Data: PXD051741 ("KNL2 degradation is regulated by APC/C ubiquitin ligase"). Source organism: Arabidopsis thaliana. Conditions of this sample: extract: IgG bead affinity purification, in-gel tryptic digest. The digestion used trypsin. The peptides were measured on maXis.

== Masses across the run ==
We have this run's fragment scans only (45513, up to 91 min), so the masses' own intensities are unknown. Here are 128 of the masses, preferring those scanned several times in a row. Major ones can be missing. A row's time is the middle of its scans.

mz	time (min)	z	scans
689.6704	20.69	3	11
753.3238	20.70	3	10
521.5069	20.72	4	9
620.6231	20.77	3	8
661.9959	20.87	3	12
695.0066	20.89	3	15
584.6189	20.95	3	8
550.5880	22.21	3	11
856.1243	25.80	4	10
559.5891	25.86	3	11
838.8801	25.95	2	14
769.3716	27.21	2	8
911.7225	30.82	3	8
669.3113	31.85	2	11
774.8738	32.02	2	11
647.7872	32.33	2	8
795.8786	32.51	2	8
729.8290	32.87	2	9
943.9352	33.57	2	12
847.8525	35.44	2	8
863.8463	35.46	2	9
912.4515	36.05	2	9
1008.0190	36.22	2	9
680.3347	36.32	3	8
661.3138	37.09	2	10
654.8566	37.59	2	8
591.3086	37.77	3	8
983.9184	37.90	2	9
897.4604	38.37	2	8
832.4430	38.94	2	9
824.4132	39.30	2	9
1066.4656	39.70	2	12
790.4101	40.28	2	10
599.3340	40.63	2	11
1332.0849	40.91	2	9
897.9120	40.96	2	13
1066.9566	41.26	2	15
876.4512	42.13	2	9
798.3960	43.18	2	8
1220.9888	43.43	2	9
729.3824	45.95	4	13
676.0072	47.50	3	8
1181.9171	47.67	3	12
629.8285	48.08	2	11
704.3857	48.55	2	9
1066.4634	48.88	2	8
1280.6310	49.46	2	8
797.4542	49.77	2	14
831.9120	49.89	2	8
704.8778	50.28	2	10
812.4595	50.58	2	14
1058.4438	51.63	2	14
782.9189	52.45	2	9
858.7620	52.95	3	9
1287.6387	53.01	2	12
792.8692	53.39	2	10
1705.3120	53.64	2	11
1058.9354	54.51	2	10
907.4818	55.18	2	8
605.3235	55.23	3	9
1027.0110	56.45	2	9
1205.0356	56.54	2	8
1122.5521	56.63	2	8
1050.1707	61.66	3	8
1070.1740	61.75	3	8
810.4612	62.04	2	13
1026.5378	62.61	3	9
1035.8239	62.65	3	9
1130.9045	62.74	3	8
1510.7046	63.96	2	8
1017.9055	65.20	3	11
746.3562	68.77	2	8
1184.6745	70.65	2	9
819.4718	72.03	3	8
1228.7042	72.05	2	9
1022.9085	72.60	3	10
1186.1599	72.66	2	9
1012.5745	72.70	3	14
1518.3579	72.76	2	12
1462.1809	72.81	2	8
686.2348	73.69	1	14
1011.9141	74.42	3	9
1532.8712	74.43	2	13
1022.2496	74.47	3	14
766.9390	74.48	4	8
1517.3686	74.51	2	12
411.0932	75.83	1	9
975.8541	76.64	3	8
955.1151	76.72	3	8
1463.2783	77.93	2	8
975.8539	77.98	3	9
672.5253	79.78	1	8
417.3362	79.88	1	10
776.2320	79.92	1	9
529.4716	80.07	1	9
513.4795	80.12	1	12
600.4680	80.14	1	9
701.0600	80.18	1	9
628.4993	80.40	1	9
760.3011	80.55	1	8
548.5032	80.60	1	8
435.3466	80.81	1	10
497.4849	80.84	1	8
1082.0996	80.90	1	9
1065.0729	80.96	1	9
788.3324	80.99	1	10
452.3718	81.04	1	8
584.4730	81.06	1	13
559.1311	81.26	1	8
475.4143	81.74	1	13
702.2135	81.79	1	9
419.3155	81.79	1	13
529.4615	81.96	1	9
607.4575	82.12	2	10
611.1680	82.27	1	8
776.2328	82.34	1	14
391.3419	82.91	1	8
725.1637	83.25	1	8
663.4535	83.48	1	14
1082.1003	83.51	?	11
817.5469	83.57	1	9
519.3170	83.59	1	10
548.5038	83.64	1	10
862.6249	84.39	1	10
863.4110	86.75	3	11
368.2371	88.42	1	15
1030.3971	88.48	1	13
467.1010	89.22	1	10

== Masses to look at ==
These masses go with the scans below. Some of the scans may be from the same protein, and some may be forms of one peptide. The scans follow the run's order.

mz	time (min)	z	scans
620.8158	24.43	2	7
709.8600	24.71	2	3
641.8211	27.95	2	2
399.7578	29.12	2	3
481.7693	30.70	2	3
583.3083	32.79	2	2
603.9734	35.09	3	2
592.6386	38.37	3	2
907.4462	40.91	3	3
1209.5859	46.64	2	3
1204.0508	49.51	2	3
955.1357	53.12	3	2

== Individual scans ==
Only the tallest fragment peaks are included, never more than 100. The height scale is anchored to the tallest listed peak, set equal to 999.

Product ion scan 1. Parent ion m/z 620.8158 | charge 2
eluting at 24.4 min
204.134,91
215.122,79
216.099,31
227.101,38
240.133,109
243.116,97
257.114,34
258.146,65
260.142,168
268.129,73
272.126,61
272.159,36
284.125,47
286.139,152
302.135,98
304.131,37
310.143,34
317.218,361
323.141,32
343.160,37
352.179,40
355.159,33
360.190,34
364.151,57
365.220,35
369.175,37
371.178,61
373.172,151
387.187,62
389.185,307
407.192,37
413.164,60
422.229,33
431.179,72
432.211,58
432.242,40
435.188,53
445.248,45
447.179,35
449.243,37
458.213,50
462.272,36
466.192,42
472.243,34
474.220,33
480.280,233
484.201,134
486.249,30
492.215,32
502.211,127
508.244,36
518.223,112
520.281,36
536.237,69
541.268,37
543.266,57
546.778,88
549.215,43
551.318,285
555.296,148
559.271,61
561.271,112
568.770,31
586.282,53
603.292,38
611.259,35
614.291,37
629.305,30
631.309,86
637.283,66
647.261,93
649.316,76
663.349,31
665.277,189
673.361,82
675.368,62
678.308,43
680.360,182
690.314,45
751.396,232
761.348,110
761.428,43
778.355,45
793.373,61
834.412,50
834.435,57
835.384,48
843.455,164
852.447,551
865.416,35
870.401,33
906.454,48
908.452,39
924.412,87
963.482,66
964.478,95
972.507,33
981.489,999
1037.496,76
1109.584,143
Best match: MKETAEAYLGK, probability 99%
Source protein: Heat shock 70 kDa protein 10, mitochondrial (HSP70-10, Q9LDZ0) (or a close relative)
Fragment annotation: 204.134 -> y2+; 240.133 -> int KE-H2O; 243.116 -> b2-NH3+; 258.146 -> int KE; 260.142 -> b2+; 272.126 -> int AEA; 284.125 -> int ETA-H2O; 302.135 -> int ETA; 317.218 -> y3+; 364.151 -> int EAY; 371.178 -> b3-H2O+; 373.172 -> int TAEA; 389.185 -> b3+; 431.179 -> int ETAE; 435.188 -> int AEAY; 462.272 -> y4-H2O+; 480.280 -> y4+; 546.778 -> y10-NH3++; 551.318 -> y5+; 555.296 -> y10++; 561.271 -> b5+; 680.360 -> y6+; 690.314 -> b6+; 751.396 -> y7+; 761.348 -> b7+; 834.435 -> y8-H2O+; 852.447 -> y8+; 924.412 -> b8+; 963.482 -> y9-H2O+; 981.489 -> y9+; 1037.496 -> b9+; 1109.584 -> y10+

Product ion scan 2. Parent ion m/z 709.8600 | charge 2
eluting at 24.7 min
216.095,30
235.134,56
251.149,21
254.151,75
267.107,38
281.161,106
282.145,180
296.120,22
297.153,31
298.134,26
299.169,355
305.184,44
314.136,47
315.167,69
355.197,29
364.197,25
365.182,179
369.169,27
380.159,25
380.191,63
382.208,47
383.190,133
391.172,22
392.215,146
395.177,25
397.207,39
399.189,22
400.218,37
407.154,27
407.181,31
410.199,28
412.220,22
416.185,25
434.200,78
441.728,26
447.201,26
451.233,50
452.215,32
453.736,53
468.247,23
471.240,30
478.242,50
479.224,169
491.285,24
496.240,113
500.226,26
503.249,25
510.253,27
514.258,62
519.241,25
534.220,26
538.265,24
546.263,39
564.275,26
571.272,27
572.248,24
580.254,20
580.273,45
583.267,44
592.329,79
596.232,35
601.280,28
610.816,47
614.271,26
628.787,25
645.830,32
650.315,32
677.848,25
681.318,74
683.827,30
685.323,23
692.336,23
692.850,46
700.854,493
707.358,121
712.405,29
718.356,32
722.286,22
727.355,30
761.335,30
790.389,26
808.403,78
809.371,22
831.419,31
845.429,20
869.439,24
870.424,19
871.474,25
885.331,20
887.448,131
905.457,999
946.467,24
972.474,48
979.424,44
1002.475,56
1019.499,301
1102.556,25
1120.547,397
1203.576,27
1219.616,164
Best match: QAVTNPTN[+0.9840]TVSGTK, probability 99%
Source protein: Heat shock 70 kDa protein 10, mitochondrial (HSP70-10, Q9LDZ0)
Fragment annotation: 281.161 -> b3-H2O+; 282.145 -> b3-NH3+; 297.153 -> int VTN-H2O; 299.169 -> b3+; 305.184 -> y3+; 314.136 -> int PTN[+0.9840]; 315.167 -> int VTN; 382.208 -> b4-H2O+; 383.190 -> b4-NH3+; 392.215 -> y4+; 400.218 -> b4+; 412.220 -> int VTNP; 491.285 -> y5+; 510.253 -> y10++; 514.258 -> b5+; 592.329 -> y6+; 601.280 -> int PTN[+0.9840]TVS; 645.830 -> y13++; 700.854 -> parent-H2O++; 707.358 -> y7+; 790.389 -> y8-H2O+; 808.403 -> y8+; 809.371 -> b8-H2O+; 887.448 -> y9-H2O+; 905.457 -> y9+; 1002.475 -> y10-NH3+; 1019.499 -> y10+; 1120.547 -> y11+; 1219.616 -> y12+

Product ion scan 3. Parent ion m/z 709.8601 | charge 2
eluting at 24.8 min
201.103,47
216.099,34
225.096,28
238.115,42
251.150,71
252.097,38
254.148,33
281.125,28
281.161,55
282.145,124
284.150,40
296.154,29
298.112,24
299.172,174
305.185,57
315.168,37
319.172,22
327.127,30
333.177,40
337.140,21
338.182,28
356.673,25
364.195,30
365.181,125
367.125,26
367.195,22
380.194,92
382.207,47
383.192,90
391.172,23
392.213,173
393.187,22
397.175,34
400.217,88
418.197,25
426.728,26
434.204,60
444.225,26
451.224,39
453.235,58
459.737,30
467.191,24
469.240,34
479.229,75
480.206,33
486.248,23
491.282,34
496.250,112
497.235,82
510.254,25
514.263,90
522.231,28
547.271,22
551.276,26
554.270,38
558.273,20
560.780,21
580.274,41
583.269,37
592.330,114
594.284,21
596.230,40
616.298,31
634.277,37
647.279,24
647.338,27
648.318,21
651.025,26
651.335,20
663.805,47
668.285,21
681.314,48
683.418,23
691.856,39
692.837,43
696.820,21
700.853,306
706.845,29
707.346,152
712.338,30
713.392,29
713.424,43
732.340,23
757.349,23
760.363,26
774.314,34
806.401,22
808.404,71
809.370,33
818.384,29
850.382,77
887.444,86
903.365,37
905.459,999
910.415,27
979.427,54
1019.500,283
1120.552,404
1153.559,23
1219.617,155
The same precursor as scan 2 and at about the same time. Shared peaks include scan 2's y5+, y6+, y8+, y9+, y10+, y10++, y11+ and y12+.
Best match: QAVTNPTN[+0.9840]TVSGTK, probability 99%
Source protein: Heat shock 70 kDa protein 10, mitochondrial (HSP70-10, Q9LDZ0)
Fragment annotation: 216.099 -> int TN; 281.161 -> b3-H2O+; 282.145 -> b3-NH3+; 299.172 -> b3+; 305.185 -> y3+; 315.168 -> int VTN; 382.207 -> b4-H2O+; 383.192 -> b4-NH3+; 392.213 -> y4+; 400.217 -> b4+; 444.225 -> y9-H2O++; 453.235 -> y9++; 491.282 -> y5+; 496.250 -> b5-H2O+; 497.235 -> b5-NH3+; 510.254 -> y10++; 514.263 -> b5+; 560.780 -> y11++; 592.330 -> y6+; 594.284 -> b6-NH3+; 700.853 -> parent-H2O++; 808.404 -> y8+; 887.444 -> y9-H2O+; 905.459 -> y9+; 1019.500 -> y10+; 1120.552 -> y11+; 1153.559 -> b12-H2O+; 1219.617 -> y12+

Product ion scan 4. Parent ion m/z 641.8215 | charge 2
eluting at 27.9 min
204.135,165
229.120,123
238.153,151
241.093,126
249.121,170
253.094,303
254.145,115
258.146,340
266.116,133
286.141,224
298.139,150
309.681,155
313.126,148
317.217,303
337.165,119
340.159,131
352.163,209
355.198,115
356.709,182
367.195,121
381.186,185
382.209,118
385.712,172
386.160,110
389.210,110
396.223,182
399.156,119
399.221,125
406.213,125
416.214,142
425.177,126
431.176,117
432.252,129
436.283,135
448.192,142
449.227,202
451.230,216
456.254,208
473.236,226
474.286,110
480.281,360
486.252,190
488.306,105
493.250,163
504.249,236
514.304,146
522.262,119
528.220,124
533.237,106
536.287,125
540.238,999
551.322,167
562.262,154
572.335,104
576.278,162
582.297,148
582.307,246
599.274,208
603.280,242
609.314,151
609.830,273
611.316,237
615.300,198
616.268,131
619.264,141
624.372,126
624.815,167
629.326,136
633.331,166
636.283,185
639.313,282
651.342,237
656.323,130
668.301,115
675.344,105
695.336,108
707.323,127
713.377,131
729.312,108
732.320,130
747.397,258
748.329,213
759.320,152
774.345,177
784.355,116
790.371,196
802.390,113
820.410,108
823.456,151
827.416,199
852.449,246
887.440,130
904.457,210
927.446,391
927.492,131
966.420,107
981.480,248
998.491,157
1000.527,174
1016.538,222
Best match: [+26.0157]-M[+15.9949]KETAEAYLGK, probability 40% or something unlisted, probability 60%
Source protein: Heat shock 70 kDa protein 10, mitochondrial (HSP70-10, Q9LDZ0) (or a close relative), if the peptide is right
Fragment annotation: 204.135 -> y2+; 238.153 -> b2-CH4SO+; 317.217 -> y3+; 367.195 -> y7-H2O++; 480.281 -> y4+; 551.322 -> y5+; 603.280 -> b5+; 732.320 -> b6+; 852.449 -> y8+; 966.420 -> b8+; 981.480 -> y9+

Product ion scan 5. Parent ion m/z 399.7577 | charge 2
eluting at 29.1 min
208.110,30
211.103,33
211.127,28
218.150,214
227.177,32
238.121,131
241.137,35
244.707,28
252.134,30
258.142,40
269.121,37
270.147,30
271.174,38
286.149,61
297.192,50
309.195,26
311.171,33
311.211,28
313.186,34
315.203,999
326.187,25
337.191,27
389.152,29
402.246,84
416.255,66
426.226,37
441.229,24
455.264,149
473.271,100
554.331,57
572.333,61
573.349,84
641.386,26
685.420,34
Best match: LLVGTPAK, probability 99%
Source protein: Heat shock 70 kDa protein 10, mitochondrial (HSP70-10, Q9LDZ0) (or a close relative)
Fragment annotation: 218.150 -> y2+; 227.177 -> b2+; 252.134 -> int TPA-H2O; 258.142 -> int VGT; 270.147 -> int TPA; 297.192 -> y3-H2O+; 315.203 -> y3+; 416.255 -> y4+; 455.264 -> y5-H2O+; 473.271 -> y5+; 554.331 -> y6-H2O+; 572.333 -> y6+; 685.420 -> y7+

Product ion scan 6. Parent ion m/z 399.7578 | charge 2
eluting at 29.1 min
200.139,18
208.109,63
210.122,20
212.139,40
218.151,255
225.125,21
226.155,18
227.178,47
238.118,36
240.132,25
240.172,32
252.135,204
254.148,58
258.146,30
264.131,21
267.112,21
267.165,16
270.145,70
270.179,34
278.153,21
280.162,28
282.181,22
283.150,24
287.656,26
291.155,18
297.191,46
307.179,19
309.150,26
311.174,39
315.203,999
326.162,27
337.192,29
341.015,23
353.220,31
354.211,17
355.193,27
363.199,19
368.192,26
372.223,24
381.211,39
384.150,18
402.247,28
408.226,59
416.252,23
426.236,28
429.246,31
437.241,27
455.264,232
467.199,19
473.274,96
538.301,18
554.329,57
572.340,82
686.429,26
The same precursor as scan 5 and at about the same time. The peaks in common include that scan's b2+, y2+, y3+, y4+, y5+ and y6+.
Best match: LLVGTPAK, probability 98%
Source protein: Heat shock 70 kDa protein 10, mitochondrial (HSP70-10, Q9LDZ0) (or a close relative)
Fragment annotation: 200.139 -> y2-H2O+; 218.151 -> y2+; 227.178 -> b2+; 252.135 -> int TPA-H2O; 258.146 -> int VGT; 270.145 -> int TPA; 297.191 -> y3-H2O+; 315.203 -> y3+; 416.252 -> y4+; 455.264 -> y5-H2O+; 473.274 -> y5+; 554.329 -> y6-H2O+; 572.340 -> y6+

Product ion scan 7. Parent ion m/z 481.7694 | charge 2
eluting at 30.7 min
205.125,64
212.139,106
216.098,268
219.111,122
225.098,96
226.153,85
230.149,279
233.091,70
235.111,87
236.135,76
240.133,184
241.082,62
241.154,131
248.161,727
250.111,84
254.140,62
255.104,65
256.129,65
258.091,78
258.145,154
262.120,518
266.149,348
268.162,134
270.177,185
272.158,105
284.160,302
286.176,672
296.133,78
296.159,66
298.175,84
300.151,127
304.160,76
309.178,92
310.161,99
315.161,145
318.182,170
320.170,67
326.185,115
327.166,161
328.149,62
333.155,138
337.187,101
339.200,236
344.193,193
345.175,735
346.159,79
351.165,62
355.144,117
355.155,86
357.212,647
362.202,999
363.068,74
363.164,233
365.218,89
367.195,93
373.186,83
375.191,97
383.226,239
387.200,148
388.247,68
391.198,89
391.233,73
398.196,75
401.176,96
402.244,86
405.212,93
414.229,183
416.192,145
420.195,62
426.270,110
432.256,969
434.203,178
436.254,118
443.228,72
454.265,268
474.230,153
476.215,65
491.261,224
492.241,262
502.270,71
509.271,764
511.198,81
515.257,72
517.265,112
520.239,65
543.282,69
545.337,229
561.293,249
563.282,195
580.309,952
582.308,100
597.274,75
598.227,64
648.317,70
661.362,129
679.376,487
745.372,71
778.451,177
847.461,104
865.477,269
Best match: PSVVAFNTK, probability 99%
Source protein: Heat shock 70 kDa protein 10, mitochondrial (HSP70-10, Q9LDZ0)
Fragment annotation: 216.098 -> int NT; 219.111 -> int AF; 230.149 -> y2-H2O+; 248.161 -> y2+; 262.120 -> int FN; 266.149 -> b3-H2O+; 284.160 -> b3+; 286.176 -> int SVV; 318.182 -> int VAF; 333.155 -> int AFN; 344.193 -> y3-H2O+; 345.175 -> y3-NH3+; 357.212 -> int SVVA; 362.202 -> y3+; 363.164 -> int FNT; 365.218 -> b4-H2O+; 383.226 -> b4+; 426.270 -> a5+; 434.203 -> int AFNT; 436.254 -> b5-H2O+; 454.265 -> b5+; 491.261 -> y4-H2O+; 492.241 -> y4-NH3+; 509.271 -> y4+; 563.282 -> y5-NH3+; 580.309 -> y5+; 661.362 -> y6-H2O+; 679.376 -> y6+; 778.451 -> y7+; 847.461 -> y8-H2O+; 865.477 -> y8+

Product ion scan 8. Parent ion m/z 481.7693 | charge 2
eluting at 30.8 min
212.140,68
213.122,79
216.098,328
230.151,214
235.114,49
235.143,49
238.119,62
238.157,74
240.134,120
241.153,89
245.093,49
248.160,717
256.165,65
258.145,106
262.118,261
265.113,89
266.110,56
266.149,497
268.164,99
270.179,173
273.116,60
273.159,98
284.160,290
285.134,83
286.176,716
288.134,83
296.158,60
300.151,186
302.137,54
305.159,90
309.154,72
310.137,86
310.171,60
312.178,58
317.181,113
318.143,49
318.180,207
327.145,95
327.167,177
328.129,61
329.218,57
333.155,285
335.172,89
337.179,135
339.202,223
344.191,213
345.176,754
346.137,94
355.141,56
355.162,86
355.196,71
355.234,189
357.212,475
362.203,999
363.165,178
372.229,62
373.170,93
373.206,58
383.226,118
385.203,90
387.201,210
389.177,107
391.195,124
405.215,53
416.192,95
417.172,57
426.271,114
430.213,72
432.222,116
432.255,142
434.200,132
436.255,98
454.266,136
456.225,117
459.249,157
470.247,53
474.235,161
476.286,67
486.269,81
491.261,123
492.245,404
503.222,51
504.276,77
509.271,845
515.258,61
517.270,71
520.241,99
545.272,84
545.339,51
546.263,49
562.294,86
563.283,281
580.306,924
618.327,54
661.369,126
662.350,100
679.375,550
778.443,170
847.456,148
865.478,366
The same precursor as scan 7 and at about the same time. Recurring here: that scan's b5+, y2+, y3+, y4+, y5+, y6+, y7+ and y8+.
Best match: PSVVAFNTK, probability 99%
Source protein: Heat shock 70 kDa protein 10, mitochondrial (HSP70-10, Q9LDZ0)
Fragment annotation: 216.098 -> int NT; 230.151 -> y2-H2O+; 248.160 -> y2+; 256.165 -> a3+; 262.118 -> int FN; 266.149 -> b3-H2O+; 268.164 -> int SVV-H2O; 270.179 -> int VVA; 284.160 -> b3+; 286.176 -> int SVV; 318.180 -> int VAF; 333.155 -> int AFN; 344.191 -> y3-H2O+; 345.176 -> y3-NH3+; 355.234 -> a4+; 357.212 -> int SVVA; 362.203 -> y3+; 363.165 -> int FNT; 383.226 -> b4+; 426.271 -> a5+; 432.222 -> int VAFN; 434.200 -> int AFNT; 436.255 -> b5-H2O+; 454.266 -> b5+; 491.261 -> y4-H2O+; 492.245 -> y4-NH3+; 509.271 -> y4+; 562.294 -> y5-H2O+; 563.283 -> y5-NH3+; 580.306 -> y5+; 661.369 -> y6-H2O+; 662.350 -> y6-NH3+; 679.375 -> y6+; 778.443 -> y7+; 847.456 -> y8-H2O+; 865.478 -> y8+

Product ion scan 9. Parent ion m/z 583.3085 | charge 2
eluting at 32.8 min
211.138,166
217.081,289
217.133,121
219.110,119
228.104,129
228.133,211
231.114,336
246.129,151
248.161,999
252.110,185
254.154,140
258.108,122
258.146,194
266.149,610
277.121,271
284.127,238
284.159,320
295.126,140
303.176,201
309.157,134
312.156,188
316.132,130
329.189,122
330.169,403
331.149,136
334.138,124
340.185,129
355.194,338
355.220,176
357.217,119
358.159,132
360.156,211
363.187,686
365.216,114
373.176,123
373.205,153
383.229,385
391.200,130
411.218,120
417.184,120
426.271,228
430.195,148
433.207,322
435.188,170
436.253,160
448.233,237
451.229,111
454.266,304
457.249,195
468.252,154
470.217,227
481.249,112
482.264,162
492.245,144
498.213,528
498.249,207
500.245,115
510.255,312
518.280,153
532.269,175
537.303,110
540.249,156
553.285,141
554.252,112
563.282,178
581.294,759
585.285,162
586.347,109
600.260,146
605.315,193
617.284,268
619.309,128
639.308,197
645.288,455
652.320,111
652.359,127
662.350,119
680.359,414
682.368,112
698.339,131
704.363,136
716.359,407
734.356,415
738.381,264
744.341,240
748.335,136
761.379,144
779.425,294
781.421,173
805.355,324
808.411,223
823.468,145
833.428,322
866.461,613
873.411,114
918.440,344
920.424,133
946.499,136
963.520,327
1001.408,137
Best match: TTPSVVAFN[+0.9840]TK, probability 99%
Source protein: Heat shock 70 kDa protein 10, mitochondrial (HSP70-10, Q9LDZ0)
Fragment annotation: 248.161 -> y2+; 266.149 -> int PSV-H2O; 284.159 -> int PSV; 334.138 -> int AFN[+0.9840]; 363.187 -> y3+; 383.229 -> int PSVV; 433.207 -> int VAFN[+0.9840]; 435.188 -> int AFN[+0.9840]T; 454.266 -> int PSVVA; 468.252 -> b5-H2O+; 482.264 -> y9++; 492.245 -> y4-H2O+; 510.255 -> y4+; 563.282 -> y5-H2O+; 581.294 -> y5+; 662.350 -> y6-H2O+; 680.359 -> y6+; 779.425 -> y7+; 866.461 -> y8+; 946.499 -> y9-NH3+; 963.520 -> y9+

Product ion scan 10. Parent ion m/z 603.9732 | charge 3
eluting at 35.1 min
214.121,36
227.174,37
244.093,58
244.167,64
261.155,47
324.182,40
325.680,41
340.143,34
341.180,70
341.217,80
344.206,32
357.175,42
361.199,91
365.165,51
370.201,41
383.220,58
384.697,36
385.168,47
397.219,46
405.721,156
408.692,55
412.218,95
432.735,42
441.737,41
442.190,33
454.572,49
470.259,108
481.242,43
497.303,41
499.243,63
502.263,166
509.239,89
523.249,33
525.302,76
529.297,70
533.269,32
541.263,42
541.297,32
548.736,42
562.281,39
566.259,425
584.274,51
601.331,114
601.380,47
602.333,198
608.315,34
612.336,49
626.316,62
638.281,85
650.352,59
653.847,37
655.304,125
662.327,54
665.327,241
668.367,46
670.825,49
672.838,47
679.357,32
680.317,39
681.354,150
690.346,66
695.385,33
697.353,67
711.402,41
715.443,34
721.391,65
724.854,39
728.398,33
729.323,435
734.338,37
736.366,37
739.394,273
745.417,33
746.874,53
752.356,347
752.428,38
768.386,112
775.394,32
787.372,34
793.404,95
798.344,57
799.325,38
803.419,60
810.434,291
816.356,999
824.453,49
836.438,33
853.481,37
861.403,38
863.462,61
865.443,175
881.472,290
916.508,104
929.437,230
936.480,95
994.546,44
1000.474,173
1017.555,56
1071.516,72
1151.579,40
Best match: IINEPTAAALSYGM[+15.9949]TNK, probability 99%
Source protein: Heat shock 70 kDa protein 10, mitochondrial (HSP70-10, Q9LDZ0)
Fragment annotation: 227.174 -> b2+; 244.093 -> int NE; 261.155 -> y2+; 341.180 -> int PTAA; 341.217 -> b3+; 357.175 -> int INE; 365.165 -> y6++; 412.218 -> int PTAAA; 442.190 -> int NEPT; 470.259 -> b4+; 502.263 -> y5-CH4SO+; 509.239 -> y4+; 525.302 -> int PTAAAL; 566.259 -> y5+; 650.352 -> b6-H2O+; 665.327 -> y6-CH4SO+; 668.367 -> b6+; 670.825 -> y13++; 711.402 -> a7+; 721.391 -> b7-H2O+; 729.323 -> y6+; 739.394 -> b7+; 752.356 -> y7-CH4SO+; 793.404 -> b8-NH3+; 798.344 -> y7-H2O+; 799.325 -> y7-NH3+; 810.434 -> b8+; 816.356 -> y7+; 853.481 -> a9+; 863.462 -> b9-H2O+; 865.443 -> y8-CH4SO+; 881.472 -> b9+; 929.437 -> y8+; 936.480 -> y9-CH4SO+; 994.546 -> b10+; 1000.474 -> y9+; 1071.516 -> y10+

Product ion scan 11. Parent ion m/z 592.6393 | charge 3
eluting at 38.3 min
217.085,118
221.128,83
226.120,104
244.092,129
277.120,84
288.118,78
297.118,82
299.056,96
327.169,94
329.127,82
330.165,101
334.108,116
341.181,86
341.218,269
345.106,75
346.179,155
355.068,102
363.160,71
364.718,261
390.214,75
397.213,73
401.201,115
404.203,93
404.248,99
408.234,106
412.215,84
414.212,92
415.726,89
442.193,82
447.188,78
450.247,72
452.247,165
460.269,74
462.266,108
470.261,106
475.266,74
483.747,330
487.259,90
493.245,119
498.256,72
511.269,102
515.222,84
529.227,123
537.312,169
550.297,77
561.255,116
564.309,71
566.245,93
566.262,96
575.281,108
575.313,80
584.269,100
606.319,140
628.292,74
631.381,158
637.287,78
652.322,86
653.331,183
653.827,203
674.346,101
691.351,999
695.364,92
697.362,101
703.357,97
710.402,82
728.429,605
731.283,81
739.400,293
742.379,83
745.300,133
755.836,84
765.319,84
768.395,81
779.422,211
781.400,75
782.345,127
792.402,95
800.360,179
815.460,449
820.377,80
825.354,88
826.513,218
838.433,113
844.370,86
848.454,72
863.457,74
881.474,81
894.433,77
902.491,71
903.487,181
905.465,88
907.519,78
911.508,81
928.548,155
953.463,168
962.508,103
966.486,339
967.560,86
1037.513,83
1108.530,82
Against scan 10, this peptide measures about 34.00 Da lighter. Recurring here: that scan's b3+, b4+, b7+ and b9+. Shifted by that mass, divided by the ion's charge: scan 10's y7+ to 782.345, y10+ to 1037.513, y13++ to 653.827.
Best match: IINEPTAAALS[-18.0106]YGMTNK, probability 65% or IINEPTAAALSYGMT[-18.0106]NK, probability 10% or something unlisted, probability 25%
Source protein: Heat shock 70 kDa protein 10, mitochondrial (HSP70-10, Q9LDZ0), if the peptide is right
Fragment annotation (top candidate): 341.218 -> b3+; 452.247 -> b4-H2O+; 470.261 -> b4+; 483.747 -> y9++; 493.245 -> y4+; 653.827 -> y13++; 739.400 -> b7+; 765.319 -> y7-NH3+; 782.345 -> y7+; 863.457 -> b9-H2O+; 881.474 -> b9+; 1037.513 -> y10+

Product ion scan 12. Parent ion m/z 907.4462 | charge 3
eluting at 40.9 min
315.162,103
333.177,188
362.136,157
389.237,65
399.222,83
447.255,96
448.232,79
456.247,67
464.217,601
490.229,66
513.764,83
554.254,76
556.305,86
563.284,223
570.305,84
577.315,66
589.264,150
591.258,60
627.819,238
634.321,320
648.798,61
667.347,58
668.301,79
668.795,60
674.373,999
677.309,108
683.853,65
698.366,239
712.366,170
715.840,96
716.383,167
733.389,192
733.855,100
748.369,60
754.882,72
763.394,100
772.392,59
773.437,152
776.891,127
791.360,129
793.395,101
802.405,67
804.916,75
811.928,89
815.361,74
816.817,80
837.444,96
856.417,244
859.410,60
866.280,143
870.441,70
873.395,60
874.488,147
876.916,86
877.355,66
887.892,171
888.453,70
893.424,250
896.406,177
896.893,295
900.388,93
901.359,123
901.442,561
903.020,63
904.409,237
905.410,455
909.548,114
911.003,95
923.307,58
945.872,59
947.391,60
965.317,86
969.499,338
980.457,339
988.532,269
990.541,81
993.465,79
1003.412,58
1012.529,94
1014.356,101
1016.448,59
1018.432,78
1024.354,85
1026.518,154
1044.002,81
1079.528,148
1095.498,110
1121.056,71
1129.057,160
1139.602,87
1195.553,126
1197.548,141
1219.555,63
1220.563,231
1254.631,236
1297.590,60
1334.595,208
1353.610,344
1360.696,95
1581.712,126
Best match: SSKPAGNDVIGIDLGTTNSC[+57.0215]VAVMEGK, probability 99%
Source protein: Heat shock 70 kDa protein 10, mitochondrial (HSP70-10, Q9LDZ0)
Fragment annotation: 315.162 -> y3-H2O+; 333.177 -> y3+; 399.222 -> int IGID; 464.217 -> y4+; 513.764 -> b11++; 554.254 -> int PAGNDV; 563.284 -> y5+; 570.305 -> b12++; 589.264 -> y11-H2O++; 627.819 -> b13++; 634.321 -> y6+; 648.798 -> y12++; 668.301 -> y13-H2O++; 668.795 -> y13-NH3++; 677.309 -> y13++; 733.389 -> y7+; 733.855 -> y14++; 754.882 -> b16-NH3++; 763.394 -> b16++; 791.360 -> y15++; 804.916 -> b17-H2O++; 856.417 -> b9+; 893.424 -> y8+; 901.442 -> parent-H2O+++; 969.499 -> b10+; 980.457 -> y9+; 1026.518 -> b11+; 1044.002 -> b21++; 1079.528 -> b22++; 1129.057 -> b23++; 1139.602 -> b12+; 1254.631 -> b13+; 1353.610 -> y13+; 1581.712 -> y15+

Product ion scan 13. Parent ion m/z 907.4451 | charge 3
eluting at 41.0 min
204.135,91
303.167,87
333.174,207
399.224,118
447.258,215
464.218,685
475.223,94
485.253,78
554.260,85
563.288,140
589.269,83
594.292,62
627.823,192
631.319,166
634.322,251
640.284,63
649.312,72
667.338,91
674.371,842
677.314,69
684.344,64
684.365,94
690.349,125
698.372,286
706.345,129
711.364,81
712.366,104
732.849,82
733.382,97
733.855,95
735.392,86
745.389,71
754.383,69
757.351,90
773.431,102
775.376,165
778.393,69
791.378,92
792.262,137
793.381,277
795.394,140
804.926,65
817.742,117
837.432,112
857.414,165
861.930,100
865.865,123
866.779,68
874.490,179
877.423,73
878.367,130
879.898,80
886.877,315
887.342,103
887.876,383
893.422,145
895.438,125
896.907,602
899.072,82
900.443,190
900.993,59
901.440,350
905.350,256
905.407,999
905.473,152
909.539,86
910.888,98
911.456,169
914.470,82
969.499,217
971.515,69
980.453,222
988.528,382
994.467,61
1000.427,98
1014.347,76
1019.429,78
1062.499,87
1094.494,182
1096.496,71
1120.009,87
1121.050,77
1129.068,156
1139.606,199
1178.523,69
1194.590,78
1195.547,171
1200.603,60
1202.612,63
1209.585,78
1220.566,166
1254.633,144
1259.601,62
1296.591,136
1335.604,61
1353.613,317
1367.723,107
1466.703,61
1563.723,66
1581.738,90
The same precursor as scan 12 and at about the same time. Recurring here: that scan's y7+, y8+, y9+, y13+, y13++, y14++, y15+ and y15++.
Best match: SSKPAGNDVIGIDLGTTNSC[+57.0215]VAVMEGK, probability 99%
Source protein: Heat shock 70 kDa protein 10, mitochondrial (HSP70-10, Q9LDZ0)
Fragment annotation: 204.135 -> y2+; 303.167 -> b3+; 333.174 -> y3+; 399.224 -> int IGID; 464.218 -> y4+; 485.253 -> b10++; 554.260 -> int PAGNDV; 563.288 -> y5+; 589.269 -> y11-H2O++; 627.823 -> b13++; 634.322 -> y6+; 640.284 -> y12-NH3++; 677.314 -> y13++; 684.365 -> b14++; 733.382 -> y7+; 733.855 -> y14++; 754.383 -> b16-H2O++; 757.351 -> b8+; 791.378 -> y15++; 804.926 -> b17-H2O++; 861.930 -> b18-H2O++; 893.422 -> y8+; 901.440 -> parent-H2O+++; 914.470 -> b19++; 969.499 -> b10+; 980.453 -> y9+; 994.467 -> b20++; 1094.494 -> y10+; 1129.068 -> b23++; 1139.606 -> b12+; 1178.523 -> y11-NH3+; 1194.590 -> b24++; 1195.547 -> y11+; 1200.603 -> y24-H2O++; 1209.585 -> y24++; 1254.633 -> b13+; 1296.591 -> y12+; 1335.604 -> y13-H2O+; 1353.613 -> y13+; 1367.723 -> b14+; 1466.703 -> y14+; 1563.723 -> y15-H2O+; 1581.738 -> y15+

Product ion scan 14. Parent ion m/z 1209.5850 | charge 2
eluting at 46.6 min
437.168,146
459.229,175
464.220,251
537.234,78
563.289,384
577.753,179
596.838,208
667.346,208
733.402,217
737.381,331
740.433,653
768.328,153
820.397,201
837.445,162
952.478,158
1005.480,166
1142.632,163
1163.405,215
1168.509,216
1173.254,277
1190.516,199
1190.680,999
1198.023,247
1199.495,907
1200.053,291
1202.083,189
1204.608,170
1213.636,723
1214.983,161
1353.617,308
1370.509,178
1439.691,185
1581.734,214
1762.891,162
Against scan 13, this peptide measures about 302.16 Da lighter. The peaks in common include that scan's y4+, y5+, y13+ and y15+. Moved by the same mass: that scan's b10+ to 667.346 (b7+ here), b12+ to 837.445 (b9+ here), b13+ to 952.478 (b10+ here).
Best match: PAGNDVIGIDLGTTNSC[+57.0215]VAVMEGK, probability 90%
Source protein: Heat shock 70 kDa protein 10, mitochondrial (HSP70-10, Q9LDZ0)
Fragment annotation: 464.220 -> y4+; 537.234 -> b6-NH3+; 563.289 -> y5+; 667.346 -> b7+; 733.402 -> y7+; 837.445 -> b9+; 952.478 -> b10+; 1353.617 -> y13+; 1581.734 -> y15+

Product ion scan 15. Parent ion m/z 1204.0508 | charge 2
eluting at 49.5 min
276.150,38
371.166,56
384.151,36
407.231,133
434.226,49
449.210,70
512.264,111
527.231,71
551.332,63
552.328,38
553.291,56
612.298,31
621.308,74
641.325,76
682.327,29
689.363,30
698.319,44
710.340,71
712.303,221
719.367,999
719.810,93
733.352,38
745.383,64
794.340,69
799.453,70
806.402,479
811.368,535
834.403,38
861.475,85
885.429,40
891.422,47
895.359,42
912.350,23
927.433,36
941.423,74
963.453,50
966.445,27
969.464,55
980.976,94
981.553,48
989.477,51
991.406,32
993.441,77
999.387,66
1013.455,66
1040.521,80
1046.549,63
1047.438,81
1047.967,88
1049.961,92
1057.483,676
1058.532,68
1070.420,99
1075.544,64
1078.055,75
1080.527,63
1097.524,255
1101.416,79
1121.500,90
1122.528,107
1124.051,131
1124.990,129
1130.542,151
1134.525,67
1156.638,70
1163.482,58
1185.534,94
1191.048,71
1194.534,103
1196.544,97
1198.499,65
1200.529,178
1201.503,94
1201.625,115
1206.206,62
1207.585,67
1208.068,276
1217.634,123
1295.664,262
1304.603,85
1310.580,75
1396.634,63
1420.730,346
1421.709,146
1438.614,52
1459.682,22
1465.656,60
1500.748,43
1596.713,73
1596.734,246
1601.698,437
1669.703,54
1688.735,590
Best match: APNGDAWVEANGQQYSPSQIGAF, probability 90%
Source protein: Heat shock 70 kDa protein 10, mitochondrial (HSP70-10, Q9LDZ0)
Fragment annotation: 371.166 -> int ANGQ; 384.151 -> int PNGD; 407.231 -> y4+; 712.303 -> b7+; 719.367 -> y7+; 794.340 -> b8-NH3+; 806.402 -> y8+; 811.368 -> b8+; 969.464 -> y9+; 993.441 -> b10-H2O+; 1097.524 -> y10+; 1207.585 -> y11-H2O+; 1310.580 -> b13+; 1396.634 -> y13+; 1438.614 -> b14+; 1596.734 -> y15+; 1601.698 -> b15+; 1688.735 -> b16+

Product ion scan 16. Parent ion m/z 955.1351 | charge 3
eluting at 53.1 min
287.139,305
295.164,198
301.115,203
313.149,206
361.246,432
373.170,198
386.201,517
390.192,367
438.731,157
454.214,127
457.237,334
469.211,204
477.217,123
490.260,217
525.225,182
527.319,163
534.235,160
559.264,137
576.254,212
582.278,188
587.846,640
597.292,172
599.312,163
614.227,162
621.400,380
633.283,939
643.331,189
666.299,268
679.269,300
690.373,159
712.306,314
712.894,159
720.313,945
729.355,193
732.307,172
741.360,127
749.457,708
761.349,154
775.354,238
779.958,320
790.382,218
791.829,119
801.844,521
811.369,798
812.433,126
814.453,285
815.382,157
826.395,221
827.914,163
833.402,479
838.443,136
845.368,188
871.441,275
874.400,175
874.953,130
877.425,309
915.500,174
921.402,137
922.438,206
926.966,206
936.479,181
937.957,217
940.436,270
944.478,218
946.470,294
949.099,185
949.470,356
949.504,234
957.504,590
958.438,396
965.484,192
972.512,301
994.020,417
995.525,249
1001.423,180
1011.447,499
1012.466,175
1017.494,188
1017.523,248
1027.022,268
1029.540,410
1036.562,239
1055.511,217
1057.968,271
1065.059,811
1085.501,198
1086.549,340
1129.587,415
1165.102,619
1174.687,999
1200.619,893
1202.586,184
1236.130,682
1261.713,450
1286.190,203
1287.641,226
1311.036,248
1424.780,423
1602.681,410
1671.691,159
Best match: APNGDAWVEAN[+0.9840]GQQYSPSQIGAFILTK, probability 80% or something unlisted, probability 20%
Source protein: Heat shock 70 kDa protein 10, mitochondrial (HSP70-10, Q9LDZ0), if the peptide is right
Fragment annotation: 301.115 -> int N[+0.9840]GQ; 313.149 -> int PSQ; 361.246 -> y3+; 386.201 -> int SQIG; 587.846 -> y11++; 621.400 -> y5+; 712.306 -> b7+; 712.894 -> y13++; 749.457 -> y7+; 811.369 -> b8+; 926.966 -> y17++; 949.470 -> parent-NH3+++; 1011.447 -> b10+; 1027.022 -> y19++; 1174.687 -> y11+; 1261.713 -> y12+; 1424.780 -> y13+; 1602.681 -> b15+; 1671.691 -> b16-H2O+

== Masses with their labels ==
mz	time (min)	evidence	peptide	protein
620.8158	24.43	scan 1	MKETAEAYLGK	HSP70-10 (or a close relative)
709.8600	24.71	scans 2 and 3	QAVTNPTN[+0.9840]TVSGTK	HSP70-10
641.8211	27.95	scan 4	[+26.0157]-M[+15.9949]KETAEAYLGK (only a guess)	HSP70-10 (or a close relative), if the peptide is right
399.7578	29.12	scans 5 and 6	LLVGTPAK	HSP70-10 (or a close relative)
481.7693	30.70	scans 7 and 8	PSVVAFNTK	HSP70-10
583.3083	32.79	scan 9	TTPSVVAFN[+0.9840]TK	HSP70-10
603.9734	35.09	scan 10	IINEPTAAALSYGM[+15.9949]TNK	HSP70-10
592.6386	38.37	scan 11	IINEPTAAALS[-18.0106]YGMTNK (uncertain)	HSP70-10, if the peptide is right
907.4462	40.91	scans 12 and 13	SSKPAGNDVIGIDLGTTNSC[+57.0215]VAVMEGK	HSP70-10
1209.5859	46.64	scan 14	PAGNDVIGIDLGTTNSC[+57.0215]VAVMEGK	HSP70-10
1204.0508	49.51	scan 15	APNGDAWVEANGQQYSPSQIGAF	HSP70-10
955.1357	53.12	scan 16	APNGDAWVEAN[+0.9840]GQQYSPSQIGAFILTK (uncertain)	HSP70-10, if the peptide is right

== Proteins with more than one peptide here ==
- Scans 1, 2, 3, 5, 6, 7, 8, 9, 10, 12, 13, 14 and 15: 9 peptides of Heat shock 70 kDa protein 10, mitochondrial (HSP70-10, Q9LDZ0). These scans cover residues 51-77, 90-100, 103-110, 112-125, 151-173, 178-188 and 223-239 of its 682 residues. 2 of the peptides could also come from a close relative. Scans 4, 11 and 16 may belong here too.